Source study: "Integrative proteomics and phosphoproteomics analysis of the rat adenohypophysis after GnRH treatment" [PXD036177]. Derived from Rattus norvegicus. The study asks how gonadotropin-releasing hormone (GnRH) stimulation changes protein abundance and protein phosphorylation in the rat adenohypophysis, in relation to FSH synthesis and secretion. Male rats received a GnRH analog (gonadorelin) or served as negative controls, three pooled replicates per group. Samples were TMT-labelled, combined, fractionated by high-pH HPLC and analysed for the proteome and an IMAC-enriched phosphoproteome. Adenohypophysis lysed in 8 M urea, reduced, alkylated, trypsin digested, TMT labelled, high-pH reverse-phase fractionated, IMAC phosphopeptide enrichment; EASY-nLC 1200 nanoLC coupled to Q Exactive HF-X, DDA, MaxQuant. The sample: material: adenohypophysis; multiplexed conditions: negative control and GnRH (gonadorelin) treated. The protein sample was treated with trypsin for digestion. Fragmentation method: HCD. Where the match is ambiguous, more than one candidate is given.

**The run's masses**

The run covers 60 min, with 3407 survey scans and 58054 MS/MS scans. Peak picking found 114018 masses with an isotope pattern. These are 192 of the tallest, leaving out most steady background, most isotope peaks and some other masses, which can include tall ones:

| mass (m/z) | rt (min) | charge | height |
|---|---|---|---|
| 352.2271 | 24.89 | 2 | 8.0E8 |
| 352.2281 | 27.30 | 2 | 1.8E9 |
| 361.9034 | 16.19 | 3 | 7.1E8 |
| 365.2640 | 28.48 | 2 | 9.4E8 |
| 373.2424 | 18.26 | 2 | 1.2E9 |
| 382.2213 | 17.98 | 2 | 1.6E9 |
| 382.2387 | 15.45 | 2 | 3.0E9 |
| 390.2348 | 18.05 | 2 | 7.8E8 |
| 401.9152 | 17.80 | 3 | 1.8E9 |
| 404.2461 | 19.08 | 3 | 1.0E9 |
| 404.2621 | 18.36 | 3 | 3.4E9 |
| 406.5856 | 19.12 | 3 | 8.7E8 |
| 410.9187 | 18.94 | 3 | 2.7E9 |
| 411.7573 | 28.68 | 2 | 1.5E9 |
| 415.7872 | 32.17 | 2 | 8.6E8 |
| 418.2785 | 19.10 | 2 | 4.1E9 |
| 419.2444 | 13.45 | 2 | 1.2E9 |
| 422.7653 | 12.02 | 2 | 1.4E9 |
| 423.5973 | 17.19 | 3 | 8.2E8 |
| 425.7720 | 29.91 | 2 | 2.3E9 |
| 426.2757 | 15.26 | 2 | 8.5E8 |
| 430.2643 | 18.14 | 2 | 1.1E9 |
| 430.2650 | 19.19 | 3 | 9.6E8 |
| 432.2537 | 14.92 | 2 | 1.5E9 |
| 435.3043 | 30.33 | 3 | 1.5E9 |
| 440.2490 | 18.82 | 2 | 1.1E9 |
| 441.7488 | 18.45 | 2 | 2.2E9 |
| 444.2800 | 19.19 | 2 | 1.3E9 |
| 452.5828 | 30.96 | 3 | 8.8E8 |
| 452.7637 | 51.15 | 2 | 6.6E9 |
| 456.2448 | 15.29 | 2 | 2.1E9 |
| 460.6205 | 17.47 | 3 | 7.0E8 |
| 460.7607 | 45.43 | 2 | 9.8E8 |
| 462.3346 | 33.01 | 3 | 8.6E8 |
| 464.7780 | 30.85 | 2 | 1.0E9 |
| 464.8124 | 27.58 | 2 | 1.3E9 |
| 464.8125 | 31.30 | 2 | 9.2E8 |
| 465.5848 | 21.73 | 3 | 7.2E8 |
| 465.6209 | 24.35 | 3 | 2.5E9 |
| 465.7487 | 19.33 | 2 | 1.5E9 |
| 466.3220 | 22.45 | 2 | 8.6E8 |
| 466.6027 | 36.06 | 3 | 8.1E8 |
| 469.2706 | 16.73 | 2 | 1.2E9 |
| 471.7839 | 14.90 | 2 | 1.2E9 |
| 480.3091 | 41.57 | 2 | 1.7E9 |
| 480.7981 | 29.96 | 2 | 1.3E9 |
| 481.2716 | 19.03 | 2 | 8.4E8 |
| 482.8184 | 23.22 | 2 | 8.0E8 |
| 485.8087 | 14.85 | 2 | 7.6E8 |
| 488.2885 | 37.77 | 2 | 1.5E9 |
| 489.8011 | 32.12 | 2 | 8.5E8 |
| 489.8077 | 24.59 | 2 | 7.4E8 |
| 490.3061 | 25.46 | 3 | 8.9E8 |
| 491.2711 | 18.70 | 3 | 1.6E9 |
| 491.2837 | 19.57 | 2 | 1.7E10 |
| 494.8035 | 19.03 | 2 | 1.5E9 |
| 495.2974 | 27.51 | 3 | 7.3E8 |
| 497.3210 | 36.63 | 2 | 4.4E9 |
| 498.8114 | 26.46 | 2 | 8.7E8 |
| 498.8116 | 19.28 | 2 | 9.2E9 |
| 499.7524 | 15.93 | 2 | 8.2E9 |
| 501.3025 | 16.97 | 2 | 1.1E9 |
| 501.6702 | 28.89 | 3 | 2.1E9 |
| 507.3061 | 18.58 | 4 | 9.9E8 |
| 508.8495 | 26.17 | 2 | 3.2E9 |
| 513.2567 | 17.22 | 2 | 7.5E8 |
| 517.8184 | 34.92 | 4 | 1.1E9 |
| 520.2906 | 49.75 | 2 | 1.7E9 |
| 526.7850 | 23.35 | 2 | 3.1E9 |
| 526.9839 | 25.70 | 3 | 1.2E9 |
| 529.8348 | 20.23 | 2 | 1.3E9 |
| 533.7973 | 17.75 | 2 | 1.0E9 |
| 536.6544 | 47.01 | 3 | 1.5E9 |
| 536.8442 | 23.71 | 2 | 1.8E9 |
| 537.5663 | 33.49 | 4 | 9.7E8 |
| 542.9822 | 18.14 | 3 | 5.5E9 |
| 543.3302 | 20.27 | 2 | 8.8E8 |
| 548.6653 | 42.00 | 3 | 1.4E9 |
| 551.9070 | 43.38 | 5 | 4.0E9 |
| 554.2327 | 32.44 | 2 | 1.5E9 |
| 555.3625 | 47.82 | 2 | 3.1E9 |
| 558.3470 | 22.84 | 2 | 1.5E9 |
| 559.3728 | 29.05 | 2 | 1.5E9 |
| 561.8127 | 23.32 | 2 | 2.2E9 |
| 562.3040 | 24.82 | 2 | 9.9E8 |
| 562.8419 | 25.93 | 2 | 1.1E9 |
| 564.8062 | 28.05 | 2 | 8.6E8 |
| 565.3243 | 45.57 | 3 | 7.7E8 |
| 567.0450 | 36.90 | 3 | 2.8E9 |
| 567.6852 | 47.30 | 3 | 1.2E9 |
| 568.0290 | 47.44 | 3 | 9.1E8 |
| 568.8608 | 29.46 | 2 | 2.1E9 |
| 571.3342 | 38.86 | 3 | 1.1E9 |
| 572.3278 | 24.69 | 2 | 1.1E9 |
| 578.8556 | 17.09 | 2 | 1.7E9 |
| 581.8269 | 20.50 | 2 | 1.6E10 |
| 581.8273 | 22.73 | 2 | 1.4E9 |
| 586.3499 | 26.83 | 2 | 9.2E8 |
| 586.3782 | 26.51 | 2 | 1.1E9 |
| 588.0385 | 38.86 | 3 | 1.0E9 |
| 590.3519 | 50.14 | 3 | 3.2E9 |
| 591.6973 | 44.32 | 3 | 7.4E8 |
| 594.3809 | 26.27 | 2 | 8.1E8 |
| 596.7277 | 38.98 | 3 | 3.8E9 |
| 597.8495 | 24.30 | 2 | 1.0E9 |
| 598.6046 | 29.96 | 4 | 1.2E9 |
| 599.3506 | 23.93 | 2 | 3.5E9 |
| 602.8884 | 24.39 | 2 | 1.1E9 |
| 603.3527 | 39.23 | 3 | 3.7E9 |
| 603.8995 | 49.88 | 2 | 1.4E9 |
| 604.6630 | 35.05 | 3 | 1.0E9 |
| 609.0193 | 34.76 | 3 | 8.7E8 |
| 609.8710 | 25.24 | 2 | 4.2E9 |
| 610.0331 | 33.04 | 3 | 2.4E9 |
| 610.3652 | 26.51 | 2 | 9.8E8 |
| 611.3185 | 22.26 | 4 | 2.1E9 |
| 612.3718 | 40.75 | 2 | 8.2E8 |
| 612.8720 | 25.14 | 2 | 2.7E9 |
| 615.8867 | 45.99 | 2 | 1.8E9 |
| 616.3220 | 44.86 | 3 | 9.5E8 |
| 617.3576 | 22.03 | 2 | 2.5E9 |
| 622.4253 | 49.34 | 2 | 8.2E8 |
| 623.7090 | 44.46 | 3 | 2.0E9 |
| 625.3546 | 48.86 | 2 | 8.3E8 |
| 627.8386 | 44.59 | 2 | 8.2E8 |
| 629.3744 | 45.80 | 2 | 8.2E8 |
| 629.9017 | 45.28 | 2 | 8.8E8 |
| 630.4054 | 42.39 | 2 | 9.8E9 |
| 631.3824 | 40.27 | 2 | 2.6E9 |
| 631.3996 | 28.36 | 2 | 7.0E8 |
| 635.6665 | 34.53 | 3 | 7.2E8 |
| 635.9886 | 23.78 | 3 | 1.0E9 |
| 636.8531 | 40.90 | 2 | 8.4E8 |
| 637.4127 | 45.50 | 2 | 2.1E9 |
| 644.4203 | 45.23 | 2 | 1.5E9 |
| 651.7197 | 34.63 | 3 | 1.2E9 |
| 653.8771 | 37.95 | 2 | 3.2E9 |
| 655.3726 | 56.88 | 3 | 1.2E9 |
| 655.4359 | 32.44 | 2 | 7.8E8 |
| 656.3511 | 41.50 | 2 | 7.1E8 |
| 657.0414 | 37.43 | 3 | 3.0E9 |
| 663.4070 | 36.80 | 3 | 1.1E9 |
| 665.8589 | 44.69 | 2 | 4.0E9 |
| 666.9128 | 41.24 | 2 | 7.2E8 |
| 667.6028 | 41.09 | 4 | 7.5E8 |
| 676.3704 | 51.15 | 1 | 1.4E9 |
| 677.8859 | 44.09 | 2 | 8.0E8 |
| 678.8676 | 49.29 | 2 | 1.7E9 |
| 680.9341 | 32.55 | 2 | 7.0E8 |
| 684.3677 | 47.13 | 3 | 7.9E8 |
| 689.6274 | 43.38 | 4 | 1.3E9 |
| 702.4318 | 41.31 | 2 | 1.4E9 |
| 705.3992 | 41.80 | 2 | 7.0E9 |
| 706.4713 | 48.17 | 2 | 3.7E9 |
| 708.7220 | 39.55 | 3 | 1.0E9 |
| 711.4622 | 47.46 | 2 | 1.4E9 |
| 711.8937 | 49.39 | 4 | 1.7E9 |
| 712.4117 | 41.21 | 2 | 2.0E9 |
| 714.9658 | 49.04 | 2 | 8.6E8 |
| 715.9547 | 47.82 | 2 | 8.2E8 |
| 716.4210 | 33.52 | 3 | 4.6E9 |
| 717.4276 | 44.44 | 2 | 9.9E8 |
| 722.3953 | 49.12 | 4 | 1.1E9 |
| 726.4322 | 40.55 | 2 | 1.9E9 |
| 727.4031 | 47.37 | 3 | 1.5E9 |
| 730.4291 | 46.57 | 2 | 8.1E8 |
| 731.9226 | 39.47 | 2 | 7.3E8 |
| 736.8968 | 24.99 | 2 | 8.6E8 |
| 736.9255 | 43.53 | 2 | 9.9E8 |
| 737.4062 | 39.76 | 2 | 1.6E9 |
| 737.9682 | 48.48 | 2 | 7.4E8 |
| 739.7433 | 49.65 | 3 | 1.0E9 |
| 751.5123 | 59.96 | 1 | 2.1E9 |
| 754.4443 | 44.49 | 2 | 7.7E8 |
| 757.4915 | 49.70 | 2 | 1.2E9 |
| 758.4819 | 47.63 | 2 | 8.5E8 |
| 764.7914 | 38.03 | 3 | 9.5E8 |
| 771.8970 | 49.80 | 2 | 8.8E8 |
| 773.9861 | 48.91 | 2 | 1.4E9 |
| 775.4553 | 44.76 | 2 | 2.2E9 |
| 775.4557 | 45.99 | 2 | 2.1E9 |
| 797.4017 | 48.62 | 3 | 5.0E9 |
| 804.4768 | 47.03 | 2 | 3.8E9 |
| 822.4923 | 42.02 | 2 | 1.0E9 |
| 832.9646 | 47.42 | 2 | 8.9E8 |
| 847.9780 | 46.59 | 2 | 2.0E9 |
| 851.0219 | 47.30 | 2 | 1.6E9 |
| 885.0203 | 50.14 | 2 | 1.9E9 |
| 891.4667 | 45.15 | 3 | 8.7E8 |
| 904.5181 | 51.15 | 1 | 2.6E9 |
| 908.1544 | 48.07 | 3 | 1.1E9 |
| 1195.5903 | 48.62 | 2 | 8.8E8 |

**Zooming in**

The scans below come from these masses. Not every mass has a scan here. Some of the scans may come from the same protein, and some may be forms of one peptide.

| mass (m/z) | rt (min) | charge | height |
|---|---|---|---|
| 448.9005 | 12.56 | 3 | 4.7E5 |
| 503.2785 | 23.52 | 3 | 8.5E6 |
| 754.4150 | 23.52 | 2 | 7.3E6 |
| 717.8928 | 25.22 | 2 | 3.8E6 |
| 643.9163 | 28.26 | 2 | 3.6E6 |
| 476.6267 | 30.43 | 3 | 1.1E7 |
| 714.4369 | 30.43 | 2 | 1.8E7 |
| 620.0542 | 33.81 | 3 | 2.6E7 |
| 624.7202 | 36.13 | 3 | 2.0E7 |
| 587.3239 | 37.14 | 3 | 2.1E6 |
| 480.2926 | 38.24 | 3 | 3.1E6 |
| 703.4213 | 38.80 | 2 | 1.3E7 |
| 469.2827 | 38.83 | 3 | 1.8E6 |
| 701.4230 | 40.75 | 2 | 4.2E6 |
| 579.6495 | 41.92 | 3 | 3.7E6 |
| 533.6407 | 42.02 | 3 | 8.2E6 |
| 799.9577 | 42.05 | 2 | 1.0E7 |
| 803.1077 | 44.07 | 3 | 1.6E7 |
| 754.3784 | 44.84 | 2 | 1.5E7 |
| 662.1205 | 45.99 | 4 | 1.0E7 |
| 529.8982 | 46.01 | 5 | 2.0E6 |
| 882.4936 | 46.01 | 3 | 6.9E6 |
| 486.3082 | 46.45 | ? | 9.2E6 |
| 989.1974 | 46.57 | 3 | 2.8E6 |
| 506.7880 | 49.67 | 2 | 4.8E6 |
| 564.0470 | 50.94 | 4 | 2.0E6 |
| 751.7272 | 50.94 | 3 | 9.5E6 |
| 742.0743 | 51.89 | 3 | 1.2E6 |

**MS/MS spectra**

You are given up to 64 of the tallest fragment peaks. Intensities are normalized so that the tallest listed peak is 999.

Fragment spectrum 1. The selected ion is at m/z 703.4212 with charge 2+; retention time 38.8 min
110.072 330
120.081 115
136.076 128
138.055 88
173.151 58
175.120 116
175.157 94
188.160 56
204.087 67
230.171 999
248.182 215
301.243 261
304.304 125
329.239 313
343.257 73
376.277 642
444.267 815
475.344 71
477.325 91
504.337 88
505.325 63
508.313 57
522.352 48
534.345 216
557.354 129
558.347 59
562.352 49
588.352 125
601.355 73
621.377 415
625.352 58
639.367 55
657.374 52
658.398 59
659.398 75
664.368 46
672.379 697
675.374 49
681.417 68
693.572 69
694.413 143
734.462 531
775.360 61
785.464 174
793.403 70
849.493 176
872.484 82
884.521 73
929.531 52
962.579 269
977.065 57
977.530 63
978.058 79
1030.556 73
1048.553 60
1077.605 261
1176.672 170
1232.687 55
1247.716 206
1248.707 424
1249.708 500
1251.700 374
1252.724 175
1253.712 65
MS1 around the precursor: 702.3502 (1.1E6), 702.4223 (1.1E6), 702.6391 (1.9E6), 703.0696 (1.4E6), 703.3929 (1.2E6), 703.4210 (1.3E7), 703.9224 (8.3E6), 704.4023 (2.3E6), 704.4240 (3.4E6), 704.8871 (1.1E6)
Fragment annotation: 376.277 y1, 477.325 y2, 534.345 y3, 621.377 y4, 734.462 y5, 849.493 y6, 962.579 y7, 1077.605 y8, 329.239 b1, 444.267 b2, 557.354 b3, 672.379 b4, 785.464 b5, 872.484 b6, 929.531 b7, 1030.556 b8, 301.243 a1, 694.413 precursor-H2O²⁺, 230.171 tag ion
Peptide: (tmt)-VDIDISGTK(tmt) (firm)
Source protein: AHNAK nucleoprotein (Ahnak, A0ABK0LFP9)

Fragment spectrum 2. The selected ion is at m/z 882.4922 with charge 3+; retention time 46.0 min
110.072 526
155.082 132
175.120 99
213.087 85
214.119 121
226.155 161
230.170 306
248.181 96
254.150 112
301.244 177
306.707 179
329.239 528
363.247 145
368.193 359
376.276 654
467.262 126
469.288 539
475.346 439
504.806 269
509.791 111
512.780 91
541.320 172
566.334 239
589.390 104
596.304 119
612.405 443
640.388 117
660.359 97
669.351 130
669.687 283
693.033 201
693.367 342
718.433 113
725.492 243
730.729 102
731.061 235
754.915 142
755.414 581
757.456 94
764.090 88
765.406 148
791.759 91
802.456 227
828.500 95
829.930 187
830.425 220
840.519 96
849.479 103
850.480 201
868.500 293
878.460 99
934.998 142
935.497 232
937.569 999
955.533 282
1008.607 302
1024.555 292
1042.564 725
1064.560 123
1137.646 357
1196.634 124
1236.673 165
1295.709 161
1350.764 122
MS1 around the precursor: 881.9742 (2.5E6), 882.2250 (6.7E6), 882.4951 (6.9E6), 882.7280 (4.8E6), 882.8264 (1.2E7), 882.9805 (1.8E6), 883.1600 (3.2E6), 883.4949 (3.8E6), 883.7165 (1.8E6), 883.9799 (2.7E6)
Fragment annotation: 376.276 y1, 475.346 y2, 612.405 y3, 306.707 y3²⁺, 725.492 y4, 363.247 y4²⁺, 840.519 y5, 937.569 y6, 469.288 y6²⁺, 1008.607 y7, 504.806 y7²⁺, 1137.646 y8, 1350.764 y10, 802.456 y13²⁺, 329.239 b1, 541.320 b3, 640.388 b4, 755.414 b5, 868.500 b6, 955.533 b7, 1042.564 b8, 1196.634 b10, 1295.709 b11, 1024.555 b8-H2O, 301.244 a1, 155.082 internal PG, 213.087 internal PD, 214.119 internal VN, 254.150 internal PGV, 368.193 internal PGVN, 467.262 internal PGVNV, 596.304 internal PGVNVE, 110.072 imm. H, 230.170 tag ion
Peptide: (tmt)-VPDVDISSPGVNVEAPDIHVK(tmt) (firm)
Source protein: AHNAK nucleoprotein (Ahnak, A0ABK0LFP9)

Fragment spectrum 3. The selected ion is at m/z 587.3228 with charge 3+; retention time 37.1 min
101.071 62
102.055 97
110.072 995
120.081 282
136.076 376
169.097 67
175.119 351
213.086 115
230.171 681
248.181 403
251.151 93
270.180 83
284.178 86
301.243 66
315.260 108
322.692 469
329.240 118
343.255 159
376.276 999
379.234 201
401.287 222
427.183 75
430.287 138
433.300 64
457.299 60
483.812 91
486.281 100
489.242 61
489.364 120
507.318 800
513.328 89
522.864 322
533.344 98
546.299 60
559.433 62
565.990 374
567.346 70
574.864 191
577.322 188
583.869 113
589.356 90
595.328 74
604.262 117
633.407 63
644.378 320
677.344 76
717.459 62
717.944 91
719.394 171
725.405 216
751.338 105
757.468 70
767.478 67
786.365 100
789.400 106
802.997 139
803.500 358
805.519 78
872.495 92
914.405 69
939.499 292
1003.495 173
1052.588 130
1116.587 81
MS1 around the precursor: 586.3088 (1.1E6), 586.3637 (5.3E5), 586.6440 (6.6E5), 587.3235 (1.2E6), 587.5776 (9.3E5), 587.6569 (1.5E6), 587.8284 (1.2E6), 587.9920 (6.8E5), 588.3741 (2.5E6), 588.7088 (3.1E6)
Fragment annotation: 376.276 y1, 507.318 y2, 644.378 y3, 322.692 y3²⁺, 757.468 y4, 379.234 y4²⁺, 872.495 y5, 486.281 y6²⁺, 343.255 b1, 430.287 b2, 577.322 b3, 789.400 b5, 1003.495 b7, 1116.587 b8, 513.328 b3-CH4SO, 725.405 b5-CH4SO, 939.499 b7-CH4SO, 1052.588 b8-CH4SO, 315.260 a1, 565.990 precursor-CH4SO³⁺, 213.086 internal PD, 251.151 internal LH, 427.183 internal PDVD, 110.072 imm. H, 230.171 tag ion
Peptide: (tmt)-ISM(ox)PDVDLHMK(tmt) (firm)
Source protein: AHNAK nucleoprotein (Ahnak, A0ABK0LFP9)

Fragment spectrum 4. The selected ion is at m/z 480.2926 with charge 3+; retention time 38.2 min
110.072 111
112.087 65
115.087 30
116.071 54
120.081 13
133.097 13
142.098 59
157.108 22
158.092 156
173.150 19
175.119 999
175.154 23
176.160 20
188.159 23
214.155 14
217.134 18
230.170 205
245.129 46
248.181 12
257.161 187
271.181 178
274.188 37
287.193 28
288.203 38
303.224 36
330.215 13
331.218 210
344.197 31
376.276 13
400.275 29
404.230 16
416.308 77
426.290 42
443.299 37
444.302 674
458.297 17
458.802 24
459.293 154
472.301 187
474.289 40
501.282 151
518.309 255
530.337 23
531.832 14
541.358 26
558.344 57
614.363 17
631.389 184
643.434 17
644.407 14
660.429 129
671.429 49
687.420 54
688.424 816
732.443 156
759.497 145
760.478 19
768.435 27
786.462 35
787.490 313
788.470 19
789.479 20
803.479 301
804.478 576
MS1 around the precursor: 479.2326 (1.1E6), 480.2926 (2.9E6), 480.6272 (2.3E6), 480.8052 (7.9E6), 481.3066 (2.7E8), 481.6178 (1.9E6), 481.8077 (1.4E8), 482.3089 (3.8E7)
Fragment annotation: 175.119 y1, 288.203 y2, 768.435 y6, 444.302 b2, 558.344 b3, 671.429 b4, 157.108 y1-H2O, 158.092 y1-NH3, 426.290 b2-H2O, 416.308 a2, 643.434 a4, 474.289 precursor-H2O³⁺, 110.072 imm. H, 112.087 imm. R-NH3, 230.170 tag ion
Peptide: (tmt)-LTNLHTLELR (firm)
Source protein: Leucine-rich repeat-containing protein 23 (Lrrc23, A6ILK8)

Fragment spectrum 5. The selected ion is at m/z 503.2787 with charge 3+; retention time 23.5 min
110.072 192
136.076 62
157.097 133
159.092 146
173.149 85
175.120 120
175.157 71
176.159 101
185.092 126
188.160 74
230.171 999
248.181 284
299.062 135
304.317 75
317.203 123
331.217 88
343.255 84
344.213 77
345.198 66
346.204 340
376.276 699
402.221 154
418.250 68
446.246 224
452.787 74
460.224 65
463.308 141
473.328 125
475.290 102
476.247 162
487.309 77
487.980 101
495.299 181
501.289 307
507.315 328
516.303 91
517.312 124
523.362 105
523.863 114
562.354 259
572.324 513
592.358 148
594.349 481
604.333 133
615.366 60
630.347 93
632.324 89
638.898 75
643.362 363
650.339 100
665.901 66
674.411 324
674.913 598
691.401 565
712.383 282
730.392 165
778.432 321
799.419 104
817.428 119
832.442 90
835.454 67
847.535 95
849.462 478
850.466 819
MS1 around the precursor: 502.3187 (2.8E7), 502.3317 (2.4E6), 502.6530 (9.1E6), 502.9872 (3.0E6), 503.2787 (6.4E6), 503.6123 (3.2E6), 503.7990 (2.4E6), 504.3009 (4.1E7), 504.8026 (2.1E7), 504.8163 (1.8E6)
Fragment annotation: 376.276 y1, 507.315 y2, 594.349 y3, 691.401 y4, 346.204 y4²⁺, 778.432 y5, 402.221 b2, 501.289 b3, 572.324 b4, 643.362 b5, 730.392 b6, 817.428 b7, 712.383 b6-H2O, 799.419 b7-H2O, 615.366 a5, 230.171 tag ion
Peptide: (tmt)-GDVAASSPSMK(tmt) (firm)
Source protein: AHNAK nucleoprotein (Ahnak, A0ABK0LFP9)

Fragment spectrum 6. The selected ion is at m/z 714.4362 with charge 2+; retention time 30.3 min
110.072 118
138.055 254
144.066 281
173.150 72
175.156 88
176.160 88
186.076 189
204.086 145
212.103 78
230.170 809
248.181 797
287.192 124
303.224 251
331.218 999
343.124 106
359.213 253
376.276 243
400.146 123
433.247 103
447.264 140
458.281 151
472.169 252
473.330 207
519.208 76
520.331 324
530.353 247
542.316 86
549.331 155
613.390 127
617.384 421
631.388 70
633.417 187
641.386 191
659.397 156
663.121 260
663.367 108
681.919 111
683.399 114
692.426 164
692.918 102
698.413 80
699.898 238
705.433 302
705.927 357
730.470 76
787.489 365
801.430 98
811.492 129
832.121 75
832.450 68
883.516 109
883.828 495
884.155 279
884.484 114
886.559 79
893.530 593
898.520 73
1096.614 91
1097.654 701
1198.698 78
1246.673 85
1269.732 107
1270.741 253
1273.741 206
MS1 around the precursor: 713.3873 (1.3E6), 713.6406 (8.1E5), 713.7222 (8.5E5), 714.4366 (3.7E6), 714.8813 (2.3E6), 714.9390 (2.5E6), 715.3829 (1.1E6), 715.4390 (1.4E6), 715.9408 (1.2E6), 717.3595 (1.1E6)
Fragment annotation: 376.276 y1, 473.330 y2, 530.353 y3, 617.384 y4, 730.470 y5, 787.489 y6, 886.559 y7, 1097.654 y9, 549.331 y9²⁺, 331.218 b1, 542.316 b3, 641.386 b4, 698.413 b5, 811.492 b6, 898.520 b7, 303.224 a1, 613.390 a4, 705.433 precursor-H2O²⁺, 705.927 precursor-NH3²⁺, 230.170 tag ion
Peptide: (tmt)-TPNVGISGPK(tmt) (firm)
Source protein: AHNAK nucleoprotein (Ahnak, A0ABK0LFP9)

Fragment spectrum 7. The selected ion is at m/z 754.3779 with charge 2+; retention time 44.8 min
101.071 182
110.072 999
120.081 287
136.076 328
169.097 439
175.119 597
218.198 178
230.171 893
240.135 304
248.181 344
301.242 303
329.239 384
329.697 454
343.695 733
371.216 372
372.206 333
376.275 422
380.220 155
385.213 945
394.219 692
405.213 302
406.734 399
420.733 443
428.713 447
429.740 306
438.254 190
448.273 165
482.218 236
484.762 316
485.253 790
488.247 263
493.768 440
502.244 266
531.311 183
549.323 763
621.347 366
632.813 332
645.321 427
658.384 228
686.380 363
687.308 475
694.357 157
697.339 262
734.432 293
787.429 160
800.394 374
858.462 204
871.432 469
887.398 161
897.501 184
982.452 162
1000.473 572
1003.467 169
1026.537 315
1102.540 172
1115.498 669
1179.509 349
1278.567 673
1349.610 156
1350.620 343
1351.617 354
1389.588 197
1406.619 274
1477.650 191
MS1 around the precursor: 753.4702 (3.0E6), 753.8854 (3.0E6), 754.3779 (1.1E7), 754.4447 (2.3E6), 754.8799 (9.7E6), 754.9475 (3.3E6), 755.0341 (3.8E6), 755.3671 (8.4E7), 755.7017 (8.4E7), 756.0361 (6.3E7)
Fragment annotation: 175.119 y1, 482.218 y3, 887.398 y6, 1179.509 y8, 329.239 b1, 621.347 b3, 734.432 b4, 897.501 b5, 1026.537 b6, 301.242 a1, 120.081 imm. F, 136.076 imm. Y, 230.171 tag ion
Peptide: (tmt)-VYEIYEFC(cam)R (firm)
Source protein: Ubiquitin-protein ligase E3A (Ube3a, A0ABK0L068)
Probable co-eluting peptide: (tmt)-AFTHTAQYDEAISDYFR (3+, m/z 755.37): 448.273 b2, 485.253 y3, 549.323 b3, 686.380 b4, 687.308 y5, 787.429 b5, 800.394 y6, 858.462 b6, 871.432 y7, 1000.473 y8, 1115.498 y9, 1278.567 y10, 1406.619 y11

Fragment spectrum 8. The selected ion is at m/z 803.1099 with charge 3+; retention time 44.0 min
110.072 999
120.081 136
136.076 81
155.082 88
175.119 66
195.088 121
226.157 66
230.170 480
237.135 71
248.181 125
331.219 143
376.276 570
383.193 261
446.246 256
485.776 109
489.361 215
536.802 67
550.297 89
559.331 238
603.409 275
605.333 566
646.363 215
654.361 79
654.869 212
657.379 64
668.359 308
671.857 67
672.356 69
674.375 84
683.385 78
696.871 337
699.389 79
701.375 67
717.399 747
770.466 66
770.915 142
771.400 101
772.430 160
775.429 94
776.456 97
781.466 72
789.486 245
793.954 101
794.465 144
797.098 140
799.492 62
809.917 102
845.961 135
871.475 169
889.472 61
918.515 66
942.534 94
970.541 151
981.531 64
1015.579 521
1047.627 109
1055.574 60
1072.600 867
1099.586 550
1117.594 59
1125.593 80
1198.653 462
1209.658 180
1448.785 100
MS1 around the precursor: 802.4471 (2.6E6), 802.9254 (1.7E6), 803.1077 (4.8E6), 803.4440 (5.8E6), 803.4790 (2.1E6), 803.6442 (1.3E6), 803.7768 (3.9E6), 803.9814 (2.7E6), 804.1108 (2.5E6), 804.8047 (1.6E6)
Fragment annotation: 376.276 y1, 489.361 y2, 603.409 y3, 789.486 y4, 1015.579 y6, 1072.600 y7, 536.802 y7²⁺, 1209.658 y8, 605.333 y8²⁺, 654.869 y9²⁺, 845.961 y13²⁺, 981.531 y16²⁺, 331.219 b1, 446.246 b2, 559.331 b3, 646.363 b4, 717.399 b5, 871.475 b7, 970.541 b8, 1099.586 b9, 1198.653 b10, 668.359 b11²⁺, 696.871 b12²⁺, 809.917 b14²⁺, 1055.574 y7-NH3, 699.389 b5-H2O, 797.098 precursor-H2O³⁺, 155.082 internal PG, 195.088 internal HG, 237.135 internal VH, 383.193 internal PGVE, 110.072 imm. H, 230.170 tag ion
Peptide: (tmt)-TDISAPGVEVHGPEWNLK(tmt) (firm)
Source protein: AHNAK nucleoprotein (Ahnak, A0ABK0LFP9)

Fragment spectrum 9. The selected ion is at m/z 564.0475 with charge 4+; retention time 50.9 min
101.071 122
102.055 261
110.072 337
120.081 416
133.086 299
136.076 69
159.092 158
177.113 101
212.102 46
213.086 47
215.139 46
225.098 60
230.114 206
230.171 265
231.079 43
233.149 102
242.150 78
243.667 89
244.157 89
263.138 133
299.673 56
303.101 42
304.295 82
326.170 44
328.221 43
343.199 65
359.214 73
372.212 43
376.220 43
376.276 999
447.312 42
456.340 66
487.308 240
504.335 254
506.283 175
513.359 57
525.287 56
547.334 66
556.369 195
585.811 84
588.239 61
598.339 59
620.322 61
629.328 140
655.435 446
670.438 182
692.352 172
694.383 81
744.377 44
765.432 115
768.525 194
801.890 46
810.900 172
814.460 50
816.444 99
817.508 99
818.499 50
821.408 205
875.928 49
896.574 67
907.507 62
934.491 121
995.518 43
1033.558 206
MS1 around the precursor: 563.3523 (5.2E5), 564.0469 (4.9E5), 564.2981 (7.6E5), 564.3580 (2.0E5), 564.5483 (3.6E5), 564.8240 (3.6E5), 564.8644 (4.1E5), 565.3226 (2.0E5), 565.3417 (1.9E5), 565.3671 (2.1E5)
Fragment annotation: 376.276 y1, 504.335 y2, 359.214 b1, 506.283 b2, 821.408 b4, 934.491 b5, 1033.558 b6, 585.811 b7²⁺, 629.328 b8²⁺, 810.900 b11²⁺, 487.308 y2-NH3, 244.157 y2-NH3²⁺, 620.322 b8-H2O²⁺, 744.377 b10-H2O²⁺, 801.890 b11-H2O²⁺, 225.098 internal HS, 101.071 imm. Q, 102.055 imm. E, 110.072 imm. H, 120.081 imm. F, 159.092 imm. W, 230.171 tag ion
Peptide: (tmt)-EFWEIVHSFTDEQK(tmt) (firm)
Source protein: Ubiquitin-protein ligase E3A (Ube3a, A0ABK0L068)

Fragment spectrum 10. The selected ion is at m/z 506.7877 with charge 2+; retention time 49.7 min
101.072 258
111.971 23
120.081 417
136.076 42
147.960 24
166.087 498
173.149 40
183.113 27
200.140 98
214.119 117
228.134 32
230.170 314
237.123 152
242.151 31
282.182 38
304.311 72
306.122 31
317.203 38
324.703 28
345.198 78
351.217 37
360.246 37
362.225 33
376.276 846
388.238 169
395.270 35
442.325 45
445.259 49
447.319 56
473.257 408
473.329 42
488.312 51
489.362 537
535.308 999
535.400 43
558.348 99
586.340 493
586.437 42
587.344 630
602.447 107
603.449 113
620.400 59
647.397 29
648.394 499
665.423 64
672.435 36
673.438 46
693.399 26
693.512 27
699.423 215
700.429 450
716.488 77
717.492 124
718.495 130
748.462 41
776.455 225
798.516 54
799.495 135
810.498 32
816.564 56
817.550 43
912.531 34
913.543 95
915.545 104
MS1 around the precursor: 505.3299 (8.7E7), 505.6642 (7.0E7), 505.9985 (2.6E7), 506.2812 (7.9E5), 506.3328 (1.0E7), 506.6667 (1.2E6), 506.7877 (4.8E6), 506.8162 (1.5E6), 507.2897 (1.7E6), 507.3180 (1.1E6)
Fragment annotation: 166.087 y1, 237.123 y2, 317.203 b1, 388.238 b2, 535.308 b3, 648.394 b4, 776.455 b5, 360.246 a2, 620.400 a4, 101.072 imm. Q, 120.081 imm. F, 230.170 tag ion
Peptide: (tmt)-SAFLQAF (firm)
Source protein: Mitochondrial Rho GTPase 2 (Rhot2, Q7TSA0)

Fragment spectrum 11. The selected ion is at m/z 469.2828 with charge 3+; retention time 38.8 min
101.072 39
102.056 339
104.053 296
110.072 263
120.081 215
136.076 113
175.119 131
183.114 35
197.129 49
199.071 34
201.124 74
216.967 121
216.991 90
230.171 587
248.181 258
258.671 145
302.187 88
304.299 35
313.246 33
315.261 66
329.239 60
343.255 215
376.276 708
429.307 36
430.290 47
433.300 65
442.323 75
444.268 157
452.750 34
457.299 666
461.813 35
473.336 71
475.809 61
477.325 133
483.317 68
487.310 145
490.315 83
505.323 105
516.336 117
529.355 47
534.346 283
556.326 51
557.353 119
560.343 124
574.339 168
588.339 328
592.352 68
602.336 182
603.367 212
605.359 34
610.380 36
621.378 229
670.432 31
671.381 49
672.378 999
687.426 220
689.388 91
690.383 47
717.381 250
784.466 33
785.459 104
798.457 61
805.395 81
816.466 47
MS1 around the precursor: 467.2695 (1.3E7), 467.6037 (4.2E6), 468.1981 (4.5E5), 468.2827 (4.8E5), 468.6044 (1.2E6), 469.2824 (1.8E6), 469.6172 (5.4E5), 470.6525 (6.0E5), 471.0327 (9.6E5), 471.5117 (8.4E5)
Same neutral mass as scan 1, in a different charge state and at about the same time. Recurring here: that scan's b2, b3, b4, b5, y1, y2, y3 and y4.
Fragment annotation: 376.276 y1, 477.325 y2, 534.346 y3, 621.378 y4, 329.239 b1, 444.268 b2, 557.353 b3, 672.378 b4, 785.459 b5, 516.336 y3-H2O, 258.671 y3-H2O²⁺, 603.367 y4-H2O, 302.187 y4-H2O²⁺, 529.355 a3, 230.171 tag ion
Peptide: (tmt)-VDIDISGTK(tmt) (firm)
Source protein: AHNAK nucleoprotein (Ahnak, A0ABK0LFP9)

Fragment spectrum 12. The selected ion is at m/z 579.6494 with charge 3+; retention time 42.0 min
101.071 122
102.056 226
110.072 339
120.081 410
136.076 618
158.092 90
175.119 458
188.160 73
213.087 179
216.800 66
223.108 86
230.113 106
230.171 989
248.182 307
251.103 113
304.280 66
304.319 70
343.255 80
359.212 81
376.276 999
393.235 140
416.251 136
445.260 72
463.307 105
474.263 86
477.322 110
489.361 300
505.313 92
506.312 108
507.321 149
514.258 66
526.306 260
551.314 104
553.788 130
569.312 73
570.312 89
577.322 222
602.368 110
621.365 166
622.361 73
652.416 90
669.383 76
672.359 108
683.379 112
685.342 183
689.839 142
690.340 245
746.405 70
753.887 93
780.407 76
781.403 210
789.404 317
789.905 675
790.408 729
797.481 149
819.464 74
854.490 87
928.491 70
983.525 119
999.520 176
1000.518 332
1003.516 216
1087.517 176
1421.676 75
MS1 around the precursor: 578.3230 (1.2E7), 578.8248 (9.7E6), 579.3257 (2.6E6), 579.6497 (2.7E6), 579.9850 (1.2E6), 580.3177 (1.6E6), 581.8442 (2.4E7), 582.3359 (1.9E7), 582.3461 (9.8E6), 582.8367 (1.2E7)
Fragment annotation: 376.276 y1, 507.321 y2, 621.365 y3, 343.255 b1, 577.322 b3, 789.404 b5, 1003.516 b7, 359.212 y4-NH3²⁺, 230.171 tag ion
Peptide: (tmt)-ISM(ox)PDVDLNMK(tmt) (firm)
Source protein: AHNAK nucleoprotein (Ahnak, A0ABK0LFP9)

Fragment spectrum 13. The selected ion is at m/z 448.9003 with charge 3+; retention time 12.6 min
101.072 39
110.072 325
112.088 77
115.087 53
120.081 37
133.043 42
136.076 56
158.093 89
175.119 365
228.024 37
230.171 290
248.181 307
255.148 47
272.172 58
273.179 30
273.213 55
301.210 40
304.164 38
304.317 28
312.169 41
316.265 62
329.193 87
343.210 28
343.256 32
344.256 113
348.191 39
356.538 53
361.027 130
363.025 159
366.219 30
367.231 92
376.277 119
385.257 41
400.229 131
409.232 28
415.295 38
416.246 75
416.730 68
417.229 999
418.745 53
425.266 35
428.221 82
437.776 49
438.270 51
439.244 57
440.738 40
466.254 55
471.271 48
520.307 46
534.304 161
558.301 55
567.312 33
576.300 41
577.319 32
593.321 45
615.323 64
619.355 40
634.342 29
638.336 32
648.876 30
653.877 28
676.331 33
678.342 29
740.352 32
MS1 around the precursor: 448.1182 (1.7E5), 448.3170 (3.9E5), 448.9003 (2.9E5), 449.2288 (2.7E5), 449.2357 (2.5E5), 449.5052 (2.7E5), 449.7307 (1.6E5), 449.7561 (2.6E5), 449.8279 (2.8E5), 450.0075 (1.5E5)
Fragment annotation: 175.119 y1, 466.254 y4, 301.210 b1, 577.319 b3, 634.342 b4, 158.093 y1-NH3, 273.213 a1, 110.072 imm. H, 112.088 imm. R-NH3, 120.081 imm. F, 230.171 tag ion
Peptide: (tmt)-AFEGTGSPHGR (tentative); or (tmt)-AGAGEWSQGPR (speculative)
Source protein: Protein phosphatase 1, regulatory subunit 13 like (Ppp1r13l, F1LW07), if the peptide is right

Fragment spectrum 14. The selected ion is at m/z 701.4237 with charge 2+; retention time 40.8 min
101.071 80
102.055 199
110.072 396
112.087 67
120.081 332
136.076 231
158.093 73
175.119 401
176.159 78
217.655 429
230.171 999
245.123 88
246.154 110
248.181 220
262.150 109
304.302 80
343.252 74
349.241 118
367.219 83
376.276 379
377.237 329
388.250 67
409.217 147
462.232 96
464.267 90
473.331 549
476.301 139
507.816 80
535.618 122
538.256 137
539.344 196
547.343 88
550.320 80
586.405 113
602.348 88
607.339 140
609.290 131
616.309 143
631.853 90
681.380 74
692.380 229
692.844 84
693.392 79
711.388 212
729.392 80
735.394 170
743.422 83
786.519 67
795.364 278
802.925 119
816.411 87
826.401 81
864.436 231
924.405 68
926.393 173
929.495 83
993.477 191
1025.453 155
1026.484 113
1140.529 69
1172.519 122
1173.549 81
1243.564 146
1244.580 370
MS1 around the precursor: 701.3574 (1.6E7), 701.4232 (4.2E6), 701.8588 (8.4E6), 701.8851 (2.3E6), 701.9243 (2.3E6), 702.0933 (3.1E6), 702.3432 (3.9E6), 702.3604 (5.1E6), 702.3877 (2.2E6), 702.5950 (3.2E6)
Fragment annotation: 376.276 y1, 473.331 y2, 586.405 y3, 786.519 y5, 616.309 b4, 729.392 b5, 816.411 b6, 929.495 b7, 711.388 b5-H2O, 230.171 tag ion
Peptide: (tmt)-GDVDLSLPK(tmt) (tentative); or (tmt)-GDVDISLPK(tmt) (tentative)
Source protein: AHNAK nucleoprotein (Ahnak, A0ABK0LFP9)
Probable co-eluting peptide: (tmt)-FVMQEEFSR (2+, m/z 701.36): 175.119 y1, 262.150 y2, 409.217 y3, 476.301 b2, 538.256 y4, 607.339 b3, 864.436 b5, 926.393 y7, 993.477 b6

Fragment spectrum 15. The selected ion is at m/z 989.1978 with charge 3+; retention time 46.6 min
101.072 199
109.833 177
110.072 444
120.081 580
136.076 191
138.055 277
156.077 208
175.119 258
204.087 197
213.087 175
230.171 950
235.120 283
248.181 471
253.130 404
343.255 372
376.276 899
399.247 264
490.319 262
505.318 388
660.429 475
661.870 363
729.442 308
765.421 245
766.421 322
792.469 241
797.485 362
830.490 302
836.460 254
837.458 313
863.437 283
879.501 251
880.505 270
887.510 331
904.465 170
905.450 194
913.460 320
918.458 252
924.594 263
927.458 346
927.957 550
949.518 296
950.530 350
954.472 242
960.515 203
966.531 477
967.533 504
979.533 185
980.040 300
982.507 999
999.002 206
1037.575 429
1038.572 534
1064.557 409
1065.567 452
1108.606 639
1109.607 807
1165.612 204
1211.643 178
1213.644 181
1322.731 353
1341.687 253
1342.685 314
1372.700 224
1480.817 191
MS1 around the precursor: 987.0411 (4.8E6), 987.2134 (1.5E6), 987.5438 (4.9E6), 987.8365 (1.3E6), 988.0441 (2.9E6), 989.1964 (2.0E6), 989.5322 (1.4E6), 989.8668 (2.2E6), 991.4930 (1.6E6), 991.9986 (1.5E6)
Fragment annotation: 376.276 y1, 490.319 y3, 660.429 y5, 797.485 y6, 399.247 y6²⁺, 1322.731 y11, 661.870 y11²⁺, 1480.817 y13, 343.255 b1, 729.442 b5, 830.490 b6, 887.510 b7, 1372.700 b11, 982.507 y17-H2O²⁺, 110.072 imm. H, 230.171 tag ion
Peptide: (tmt)-IEGSITGPC(cam)VEIGTPDVDVHGLGGK(tmt) (good)
Source protein: AHNAK nucleoprotein (Ahnak, A0ABK0LFP9)

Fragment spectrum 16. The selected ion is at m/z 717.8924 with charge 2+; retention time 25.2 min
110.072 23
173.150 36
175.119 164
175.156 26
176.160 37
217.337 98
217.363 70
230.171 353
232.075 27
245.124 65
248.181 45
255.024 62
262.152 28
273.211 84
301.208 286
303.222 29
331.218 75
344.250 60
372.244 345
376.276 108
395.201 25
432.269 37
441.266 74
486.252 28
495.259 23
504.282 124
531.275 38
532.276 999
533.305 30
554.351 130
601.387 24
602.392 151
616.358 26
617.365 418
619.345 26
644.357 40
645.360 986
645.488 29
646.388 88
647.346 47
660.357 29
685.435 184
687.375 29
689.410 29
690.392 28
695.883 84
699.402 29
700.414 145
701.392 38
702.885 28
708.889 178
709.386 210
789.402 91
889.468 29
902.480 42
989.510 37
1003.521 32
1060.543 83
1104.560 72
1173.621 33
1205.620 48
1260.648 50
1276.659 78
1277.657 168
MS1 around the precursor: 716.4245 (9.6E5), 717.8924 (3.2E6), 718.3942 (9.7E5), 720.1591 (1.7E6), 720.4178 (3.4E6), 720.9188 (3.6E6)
Fragment annotation: 175.119 y1, 262.152 y2, 533.305 y5, 646.388 y6, 889.468 y8, 1003.521 y9, 1104.560 y10, 331.218 b1, 432.269 b2, 660.357 b4, 789.402 b5, 902.480 b6, 989.510 b7, 1060.543 b8, 1173.621 b9, 1260.648 b10, 245.124 y2-NH3, 303.222 a1, 708.889 precursor-H2O²⁺, 709.386 precursor-NH3²⁺, 230.171 tag ion
Peptide: (tmt)-TTNNELSAISR (firm)
Source protein: Similar to mutated in bladder cancer 1 (Predicted) (Ccdc112, A6IWV3)

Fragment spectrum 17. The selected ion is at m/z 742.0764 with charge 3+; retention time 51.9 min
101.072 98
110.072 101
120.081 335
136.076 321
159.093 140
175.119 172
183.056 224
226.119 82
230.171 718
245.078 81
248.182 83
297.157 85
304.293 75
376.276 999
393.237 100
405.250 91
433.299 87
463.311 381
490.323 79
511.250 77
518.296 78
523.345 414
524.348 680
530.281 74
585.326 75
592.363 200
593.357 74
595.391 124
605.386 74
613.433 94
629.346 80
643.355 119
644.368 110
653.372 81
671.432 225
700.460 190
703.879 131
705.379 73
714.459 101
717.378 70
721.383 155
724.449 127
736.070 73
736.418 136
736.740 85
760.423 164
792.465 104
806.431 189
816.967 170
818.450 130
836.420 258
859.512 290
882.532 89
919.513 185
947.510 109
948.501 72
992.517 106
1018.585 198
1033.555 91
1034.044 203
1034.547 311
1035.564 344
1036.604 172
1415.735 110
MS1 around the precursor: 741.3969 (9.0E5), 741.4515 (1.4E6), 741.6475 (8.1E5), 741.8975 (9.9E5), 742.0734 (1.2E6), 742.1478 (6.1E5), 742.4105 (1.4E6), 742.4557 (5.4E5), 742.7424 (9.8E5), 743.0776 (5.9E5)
Fragment annotation: 175.119 y1, 705.379 y6, 818.450 y7, 947.510 y8, 1415.735 y12, 393.237 b1, 405.250 b4²⁺, 1035.564 b6, 518.296 b6²⁺, 703.879 b9²⁺, 760.423 b10²⁺, 816.967 b11²⁺, 792.465 b4-NH3, 736.070 precursor-H2O³⁺, 120.081 imm. F, 136.076 imm. Y, 230.171 tag ion
Peptide: (tmt)-YLFRPEEIELLIC(cam)GSR (firm)
Source protein: Ubiquitin-protein ligase E3A (Ube3a, A0ABK0L068)

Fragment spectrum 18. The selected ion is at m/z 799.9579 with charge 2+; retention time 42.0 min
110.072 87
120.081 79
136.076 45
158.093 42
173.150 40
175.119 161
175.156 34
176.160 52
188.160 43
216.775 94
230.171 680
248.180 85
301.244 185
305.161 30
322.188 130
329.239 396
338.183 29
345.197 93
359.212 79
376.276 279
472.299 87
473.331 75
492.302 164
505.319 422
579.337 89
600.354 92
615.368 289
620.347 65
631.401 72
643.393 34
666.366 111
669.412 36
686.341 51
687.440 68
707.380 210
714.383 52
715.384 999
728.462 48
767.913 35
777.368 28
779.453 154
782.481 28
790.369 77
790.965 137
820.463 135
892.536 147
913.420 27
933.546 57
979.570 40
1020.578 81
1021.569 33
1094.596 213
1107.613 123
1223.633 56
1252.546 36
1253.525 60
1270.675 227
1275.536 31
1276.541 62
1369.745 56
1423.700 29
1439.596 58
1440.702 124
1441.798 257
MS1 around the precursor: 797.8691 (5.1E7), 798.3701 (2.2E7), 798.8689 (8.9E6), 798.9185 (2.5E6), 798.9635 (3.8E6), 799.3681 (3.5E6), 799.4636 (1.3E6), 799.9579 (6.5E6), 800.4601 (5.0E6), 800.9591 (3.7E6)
Fragment annotation: 376.276 y1, 505.319 y2, 620.347 y3, 707.380 y4, 820.463 y5, 933.546 y6, 1020.578 y7, 1107.613 y8, 1270.675 y9, 329.239 b1, 492.302 b2, 579.337 b3, 666.366 b4, 779.453 b5, 892.536 b6, 979.570 b7, 1094.596 b8, 1223.633 b9, 301.244 a1, 136.076 imm. Y, 230.171 tag ion
Peptide: (tmt)-VYSSLLSDEK(tmt) (firm)
Source protein: Ubiquitin-protein ligase E3A (Ube3a, A0ABK0L068)

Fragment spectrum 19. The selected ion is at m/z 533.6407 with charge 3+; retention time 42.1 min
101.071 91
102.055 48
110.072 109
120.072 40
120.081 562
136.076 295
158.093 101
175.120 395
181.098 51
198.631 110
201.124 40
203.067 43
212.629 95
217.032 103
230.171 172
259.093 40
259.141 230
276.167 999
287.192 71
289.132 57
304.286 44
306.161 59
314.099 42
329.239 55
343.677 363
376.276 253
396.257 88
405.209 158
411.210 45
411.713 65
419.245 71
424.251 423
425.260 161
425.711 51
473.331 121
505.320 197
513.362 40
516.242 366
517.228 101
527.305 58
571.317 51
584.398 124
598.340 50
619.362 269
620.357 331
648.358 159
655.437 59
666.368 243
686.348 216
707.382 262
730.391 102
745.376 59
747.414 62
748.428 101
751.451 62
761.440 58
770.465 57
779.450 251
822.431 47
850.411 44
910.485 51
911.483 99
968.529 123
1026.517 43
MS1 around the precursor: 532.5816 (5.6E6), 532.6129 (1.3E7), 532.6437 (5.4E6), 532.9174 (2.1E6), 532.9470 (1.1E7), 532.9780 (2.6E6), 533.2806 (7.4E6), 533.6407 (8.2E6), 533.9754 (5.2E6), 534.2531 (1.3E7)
Same neutral mass as scan 18, in a different charge state and at about the same time. The peaks in common include scan 18's b1, b4, b5, y1, y2, y3 and y4.
Fragment annotation: 376.276 y1, 505.320 y2, 620.357 y3, 707.382 y4, 329.239 b1, 666.368 b4, 779.450 b5, 648.358 b4-H2O, 761.440 b5-H2O, 102.055 imm. E, 136.076 imm. Y, 230.171 tag ion
Peptide: (tmt)-VYSSLLSDEK(tmt) (firm)
Source protein: Ubiquitin-protein ligase E3A (Ube3a, A0ABK0L068)
Probable co-eluting peptide: (tmt)-GHFDYQSLLMR (3+, m/z 532.61): 175.120 y1, 306.161 y2, 419.245 y3, 424.251 b2, 571.317 b3, 619.362 y5, 686.348 b4, 910.485 y7

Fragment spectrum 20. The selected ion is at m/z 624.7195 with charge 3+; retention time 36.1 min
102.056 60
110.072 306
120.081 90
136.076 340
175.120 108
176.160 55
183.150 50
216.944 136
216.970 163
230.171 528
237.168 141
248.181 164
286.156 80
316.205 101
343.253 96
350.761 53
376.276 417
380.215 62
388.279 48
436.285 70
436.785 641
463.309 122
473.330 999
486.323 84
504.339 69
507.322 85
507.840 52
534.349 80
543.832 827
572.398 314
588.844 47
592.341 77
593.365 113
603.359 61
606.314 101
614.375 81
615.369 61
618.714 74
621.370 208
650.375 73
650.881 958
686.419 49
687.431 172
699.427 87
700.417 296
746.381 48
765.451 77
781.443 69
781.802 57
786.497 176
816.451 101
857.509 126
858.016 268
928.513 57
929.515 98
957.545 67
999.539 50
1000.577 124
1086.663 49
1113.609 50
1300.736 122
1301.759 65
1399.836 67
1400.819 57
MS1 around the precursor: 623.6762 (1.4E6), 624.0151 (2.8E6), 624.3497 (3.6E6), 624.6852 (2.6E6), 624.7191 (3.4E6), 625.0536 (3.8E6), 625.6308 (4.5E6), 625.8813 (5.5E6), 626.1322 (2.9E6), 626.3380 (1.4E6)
Fragment annotation: 376.276 y1, 473.330 y2, 237.168 y2²⁺, 572.398 y3, 687.431 y4, 786.497 y5, 1000.577 y7, 765.451 y10²⁺, 343.253 b1, 350.761 b2²⁺, 436.785 b4²⁺, 486.323 b5²⁺, 1086.663 b6, 543.832 b6²⁺, 593.365 b7²⁺, 1300.736 b8, 650.881 b8²⁺, 1399.836 b9, 700.417 b9²⁺, 618.714 precursor-H2O³⁺, 230.171 tag ion
Peptide: (tmt)-IK(tmt)GDVDVDVPK(tmt) (firm)
Source protein: AHNAK nucleoprotein (Ahnak, A0ABK0LFP9)

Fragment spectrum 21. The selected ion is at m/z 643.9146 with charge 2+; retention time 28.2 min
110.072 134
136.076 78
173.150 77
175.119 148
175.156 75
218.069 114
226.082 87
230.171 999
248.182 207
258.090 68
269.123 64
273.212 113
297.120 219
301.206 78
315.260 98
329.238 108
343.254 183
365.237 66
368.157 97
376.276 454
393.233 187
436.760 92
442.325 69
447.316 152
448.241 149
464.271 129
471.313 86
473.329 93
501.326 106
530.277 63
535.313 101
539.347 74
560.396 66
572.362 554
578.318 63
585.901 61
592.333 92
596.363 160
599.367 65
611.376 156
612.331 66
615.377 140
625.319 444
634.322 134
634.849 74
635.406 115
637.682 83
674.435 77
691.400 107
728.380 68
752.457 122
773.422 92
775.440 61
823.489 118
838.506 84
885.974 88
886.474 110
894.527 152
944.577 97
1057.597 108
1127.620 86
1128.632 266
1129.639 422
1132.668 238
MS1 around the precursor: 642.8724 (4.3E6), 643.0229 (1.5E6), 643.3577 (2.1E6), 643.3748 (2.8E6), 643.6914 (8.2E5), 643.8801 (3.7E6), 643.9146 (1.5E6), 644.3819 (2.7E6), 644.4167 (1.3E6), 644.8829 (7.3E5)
Fragment annotation: 376.276 y1, 447.316 y2, 560.396 y3, 944.577 y6, 343.254 b1, 471.313 b2, 599.367 b3, 464.271 y6-NH3²⁺, 823.489 b5-NH3, 894.527 b6-NH3, 315.260 a1, 635.406 precursor-NH3²⁺, 230.171 tag ion
Peptide: (tmt)-IQQQLAK(tmt) (firm)
Source protein: Similar to mutated in bladder cancer 1 (Predicted) (Ccdc112, A6IWV3)

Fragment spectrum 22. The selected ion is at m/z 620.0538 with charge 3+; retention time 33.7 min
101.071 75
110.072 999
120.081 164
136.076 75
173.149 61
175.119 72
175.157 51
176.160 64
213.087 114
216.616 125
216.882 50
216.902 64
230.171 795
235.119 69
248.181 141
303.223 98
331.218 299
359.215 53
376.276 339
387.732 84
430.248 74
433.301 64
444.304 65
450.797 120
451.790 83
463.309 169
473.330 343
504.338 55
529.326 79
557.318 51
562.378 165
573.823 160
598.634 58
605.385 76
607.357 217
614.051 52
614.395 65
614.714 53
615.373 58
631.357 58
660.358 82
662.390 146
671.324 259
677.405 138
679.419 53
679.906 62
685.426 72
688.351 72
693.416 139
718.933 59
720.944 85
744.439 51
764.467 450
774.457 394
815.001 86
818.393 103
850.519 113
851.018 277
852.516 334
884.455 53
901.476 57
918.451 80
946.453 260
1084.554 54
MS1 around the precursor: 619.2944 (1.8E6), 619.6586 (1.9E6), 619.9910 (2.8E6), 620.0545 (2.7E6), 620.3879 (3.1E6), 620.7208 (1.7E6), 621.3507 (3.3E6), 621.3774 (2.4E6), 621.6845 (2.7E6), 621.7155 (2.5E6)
Fragment annotation: 376.276 y1, 473.330 y2, 764.467 y9²⁺, 331.218 b1, 557.318 b3, 688.351 b4, 693.416 b8²⁺, 303.223 a1, 529.326 a3, 660.358 a4, 614.051 precursor-H2O³⁺, 101.071 imm. Q, 230.171 tag ion
Peptide: (tmt)-TPEMIVQK(tmt)PK(tmt) (firm)
Source protein: AHNAK nucleoprotein (Ahnak, A0ABK0LFP9)

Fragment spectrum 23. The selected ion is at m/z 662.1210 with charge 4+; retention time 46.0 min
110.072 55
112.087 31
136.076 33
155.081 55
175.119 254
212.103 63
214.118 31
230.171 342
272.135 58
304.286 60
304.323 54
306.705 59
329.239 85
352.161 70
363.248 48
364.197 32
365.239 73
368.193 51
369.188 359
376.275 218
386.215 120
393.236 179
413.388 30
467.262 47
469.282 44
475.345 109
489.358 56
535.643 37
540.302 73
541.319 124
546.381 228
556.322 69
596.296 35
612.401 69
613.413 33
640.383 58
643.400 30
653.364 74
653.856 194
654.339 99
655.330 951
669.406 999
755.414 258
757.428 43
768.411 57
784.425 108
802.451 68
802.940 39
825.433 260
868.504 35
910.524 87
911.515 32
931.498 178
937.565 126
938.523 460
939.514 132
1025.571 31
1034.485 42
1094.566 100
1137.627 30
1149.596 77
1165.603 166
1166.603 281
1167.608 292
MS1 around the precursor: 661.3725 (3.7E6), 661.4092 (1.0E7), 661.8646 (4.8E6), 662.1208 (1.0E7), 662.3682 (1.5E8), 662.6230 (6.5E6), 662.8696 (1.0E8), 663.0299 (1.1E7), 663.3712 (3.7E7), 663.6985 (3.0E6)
The same neutral mass as scan 2, at another charge and at about the same time. Recurring here: scan 2's y1, y2, y3, y3²⁺, y4²⁺, y6, y6²⁺ and y13²⁺.
Fragment annotation: 376.275 y1, 475.345 y2, 612.401 y3, 306.705 y3²⁺, 363.248 y4²⁺, 937.565 y6, 469.282 y6²⁺, 802.451 y13²⁺, 329.239 b1, 541.319 b3, 640.383 b4, 755.414 b5, 868.504 b6, 110.072 imm. H, 230.171 tag ion
Peptide: (tmt)-VPDVDISSPGVNVEAPDIHVK(tmt) (firm)
Source protein: AHNAK nucleoprotein (Ahnak, A0ABK0LFP9)
Probable co-eluting peptide: (tmt)-YFDLGLPNR (2+, m/z 662.37): 175.119 y1, 386.215 y3, 540.302 b2, 556.322 y5, 655.330 b3, 669.406 y6, 768.411 b4, 825.433 b5, 931.498 y8, 938.523 b6

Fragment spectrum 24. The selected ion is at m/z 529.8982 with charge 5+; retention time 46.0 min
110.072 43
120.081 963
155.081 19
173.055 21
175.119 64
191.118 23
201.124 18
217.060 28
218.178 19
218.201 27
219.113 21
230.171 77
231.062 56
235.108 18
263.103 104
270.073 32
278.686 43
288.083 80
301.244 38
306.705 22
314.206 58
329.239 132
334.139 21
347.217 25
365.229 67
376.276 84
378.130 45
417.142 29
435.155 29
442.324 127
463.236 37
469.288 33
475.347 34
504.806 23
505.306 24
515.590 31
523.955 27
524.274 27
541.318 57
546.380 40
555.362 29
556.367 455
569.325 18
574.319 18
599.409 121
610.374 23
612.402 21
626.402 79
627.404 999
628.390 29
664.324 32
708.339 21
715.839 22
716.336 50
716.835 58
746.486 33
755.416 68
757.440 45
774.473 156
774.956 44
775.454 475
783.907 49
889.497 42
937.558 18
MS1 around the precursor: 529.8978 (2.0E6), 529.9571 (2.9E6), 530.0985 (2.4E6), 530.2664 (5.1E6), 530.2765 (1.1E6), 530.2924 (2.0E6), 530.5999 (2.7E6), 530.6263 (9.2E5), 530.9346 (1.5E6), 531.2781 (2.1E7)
Same neutral mass as scan 2, in a different charge state and at about the same time. The peaks in common include that scan's b5, y1, y2, y3, y3²⁺, y6, y6²⁺ and y7²⁺.
Fragment annotation: 376.276 y1, 475.347 y2, 612.402 y3, 306.705 y3²⁺, 937.558 y6, 469.288 y6²⁺, 504.806 y7²⁺, 569.325 y8²⁺, 889.497 y15²⁺, 329.239 b1, 541.318 b3, 755.416 b5, 301.244 a1, 110.072 imm. H, 230.171 tag ion, 505.306 y7²⁺ iso1
Peptide: (tmt)-VPDVDISSPGVNVEAPDIHVK(tmt) (good)
Source protein: AHNAK nucleoprotein (Ahnak, A0ABK0LFP9)

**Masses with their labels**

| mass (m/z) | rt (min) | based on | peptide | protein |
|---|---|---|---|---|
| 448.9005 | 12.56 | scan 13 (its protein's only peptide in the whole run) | (tmt)-AFEGTGSPHGR (uncertain) | Ppp1r13l, if the peptide is right (rests on one peptide) |
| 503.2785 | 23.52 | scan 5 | (tmt)-GDVAASSPSMK(tmt) | Ahnak |
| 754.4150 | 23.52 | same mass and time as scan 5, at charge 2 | (tmt)-GDVAASSPSMK(tmt) | Ahnak |
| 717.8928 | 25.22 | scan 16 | (tmt)-TTNNELSAISR | Ccdc112 |
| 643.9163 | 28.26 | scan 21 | (tmt)-IQQQLAK(tmt) | Ccdc112 |
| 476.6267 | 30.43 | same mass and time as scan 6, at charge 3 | (tmt)-TPNVGISGPK(tmt) | Ahnak |
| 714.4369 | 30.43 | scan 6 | (tmt)-TPNVGISGPK(tmt) | Ahnak |
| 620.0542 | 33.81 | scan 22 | (tmt)-TPEMIVQK(tmt)PK(tmt) | Ahnak |
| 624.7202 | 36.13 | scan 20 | (tmt)-IK(tmt)GDVDVDVPK(tmt) | Ahnak |
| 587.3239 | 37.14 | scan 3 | (tmt)-ISM(ox)PDVDLHMK(tmt) | Ahnak |
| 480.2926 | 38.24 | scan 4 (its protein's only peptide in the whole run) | (tmt)-LTNLHTLELR | Lrrc23 (rests on one peptide) |
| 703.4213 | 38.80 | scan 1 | (tmt)-VDIDISGTK(tmt) | Ahnak |
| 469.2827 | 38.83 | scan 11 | (tmt)-VDIDISGTK(tmt) | Ahnak |
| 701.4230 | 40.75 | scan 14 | (tmt)-GDVDLSLPK(tmt) (I or L uncertain) | Ahnak |
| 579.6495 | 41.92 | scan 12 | (tmt)-ISM(ox)PDVDLNMK(tmt) | Ahnak |
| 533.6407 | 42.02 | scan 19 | (tmt)-VYSSLLSDEK(tmt) | Ube3a |
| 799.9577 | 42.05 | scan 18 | (tmt)-VYSSLLSDEK(tmt) | Ube3a |
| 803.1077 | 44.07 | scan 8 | (tmt)-TDISAPGVEVHGPEWNLK(tmt) | Ahnak |
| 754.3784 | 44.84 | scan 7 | (tmt)-VYEIYEFC(cam)R | Ube3a |
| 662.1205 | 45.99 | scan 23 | (tmt)-VPDVDISSPGVNVEAPDIHVK(tmt) | Ahnak |
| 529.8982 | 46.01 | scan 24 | (tmt)-VPDVDISSPGVNVEAPDIHVK(tmt) | Ahnak |
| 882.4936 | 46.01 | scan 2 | (tmt)-VPDVDISSPGVNVEAPDIHVK(tmt) | Ahnak |
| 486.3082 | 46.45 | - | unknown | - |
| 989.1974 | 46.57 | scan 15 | (tmt)-IEGSITGPC(cam)VEIGTPDVDVHGLGGK(tmt) | Ahnak |
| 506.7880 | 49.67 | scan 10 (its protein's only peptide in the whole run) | (tmt)-SAFLQAF | Rhot2 (rests on one peptide) |
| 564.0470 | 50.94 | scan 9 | (tmt)-EFWEIVHSFTDEQK(tmt) | Ube3a |
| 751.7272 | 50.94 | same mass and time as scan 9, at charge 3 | (tmt)-EFWEIVHSFTDEQK(tmt) | Ube3a |
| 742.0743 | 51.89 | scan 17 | (tmt)-YLFRPEEIELLIC(cam)GSR | Ube3a |

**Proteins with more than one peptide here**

- Scans 1, 2, 3, 5, 6, 8, 11, 12, 14, 15, 20, 22, 23 and 24: 11 peptides of AHNAK nucleoprotein (Ahnak, A0ABK0LFP9). These scans cover residues 446-470, 527-536, 647-664, 806-814, 976-986, 1218-1228, 2219-2229, 4203-4211, 4727-4736, 4921-4941 and 5115-5125 of its 5678 residues.
- Scans 7, 9, 17, 18 and 19: 4 peptides of Ubiquitin-protein ligase E3A (Ube3a, A0ABK0L068). These scans cover residues 126-134, 235-244, 741-756 and 782-795 of its 868 residues.
- Scans 16 and 21: 2 peptides of Similar to mutated in bladder cancer 1 (Predicted) (Ccdc112, A6IWV3). These scans cover residues 124-130 and 186-196 of its 525 residues.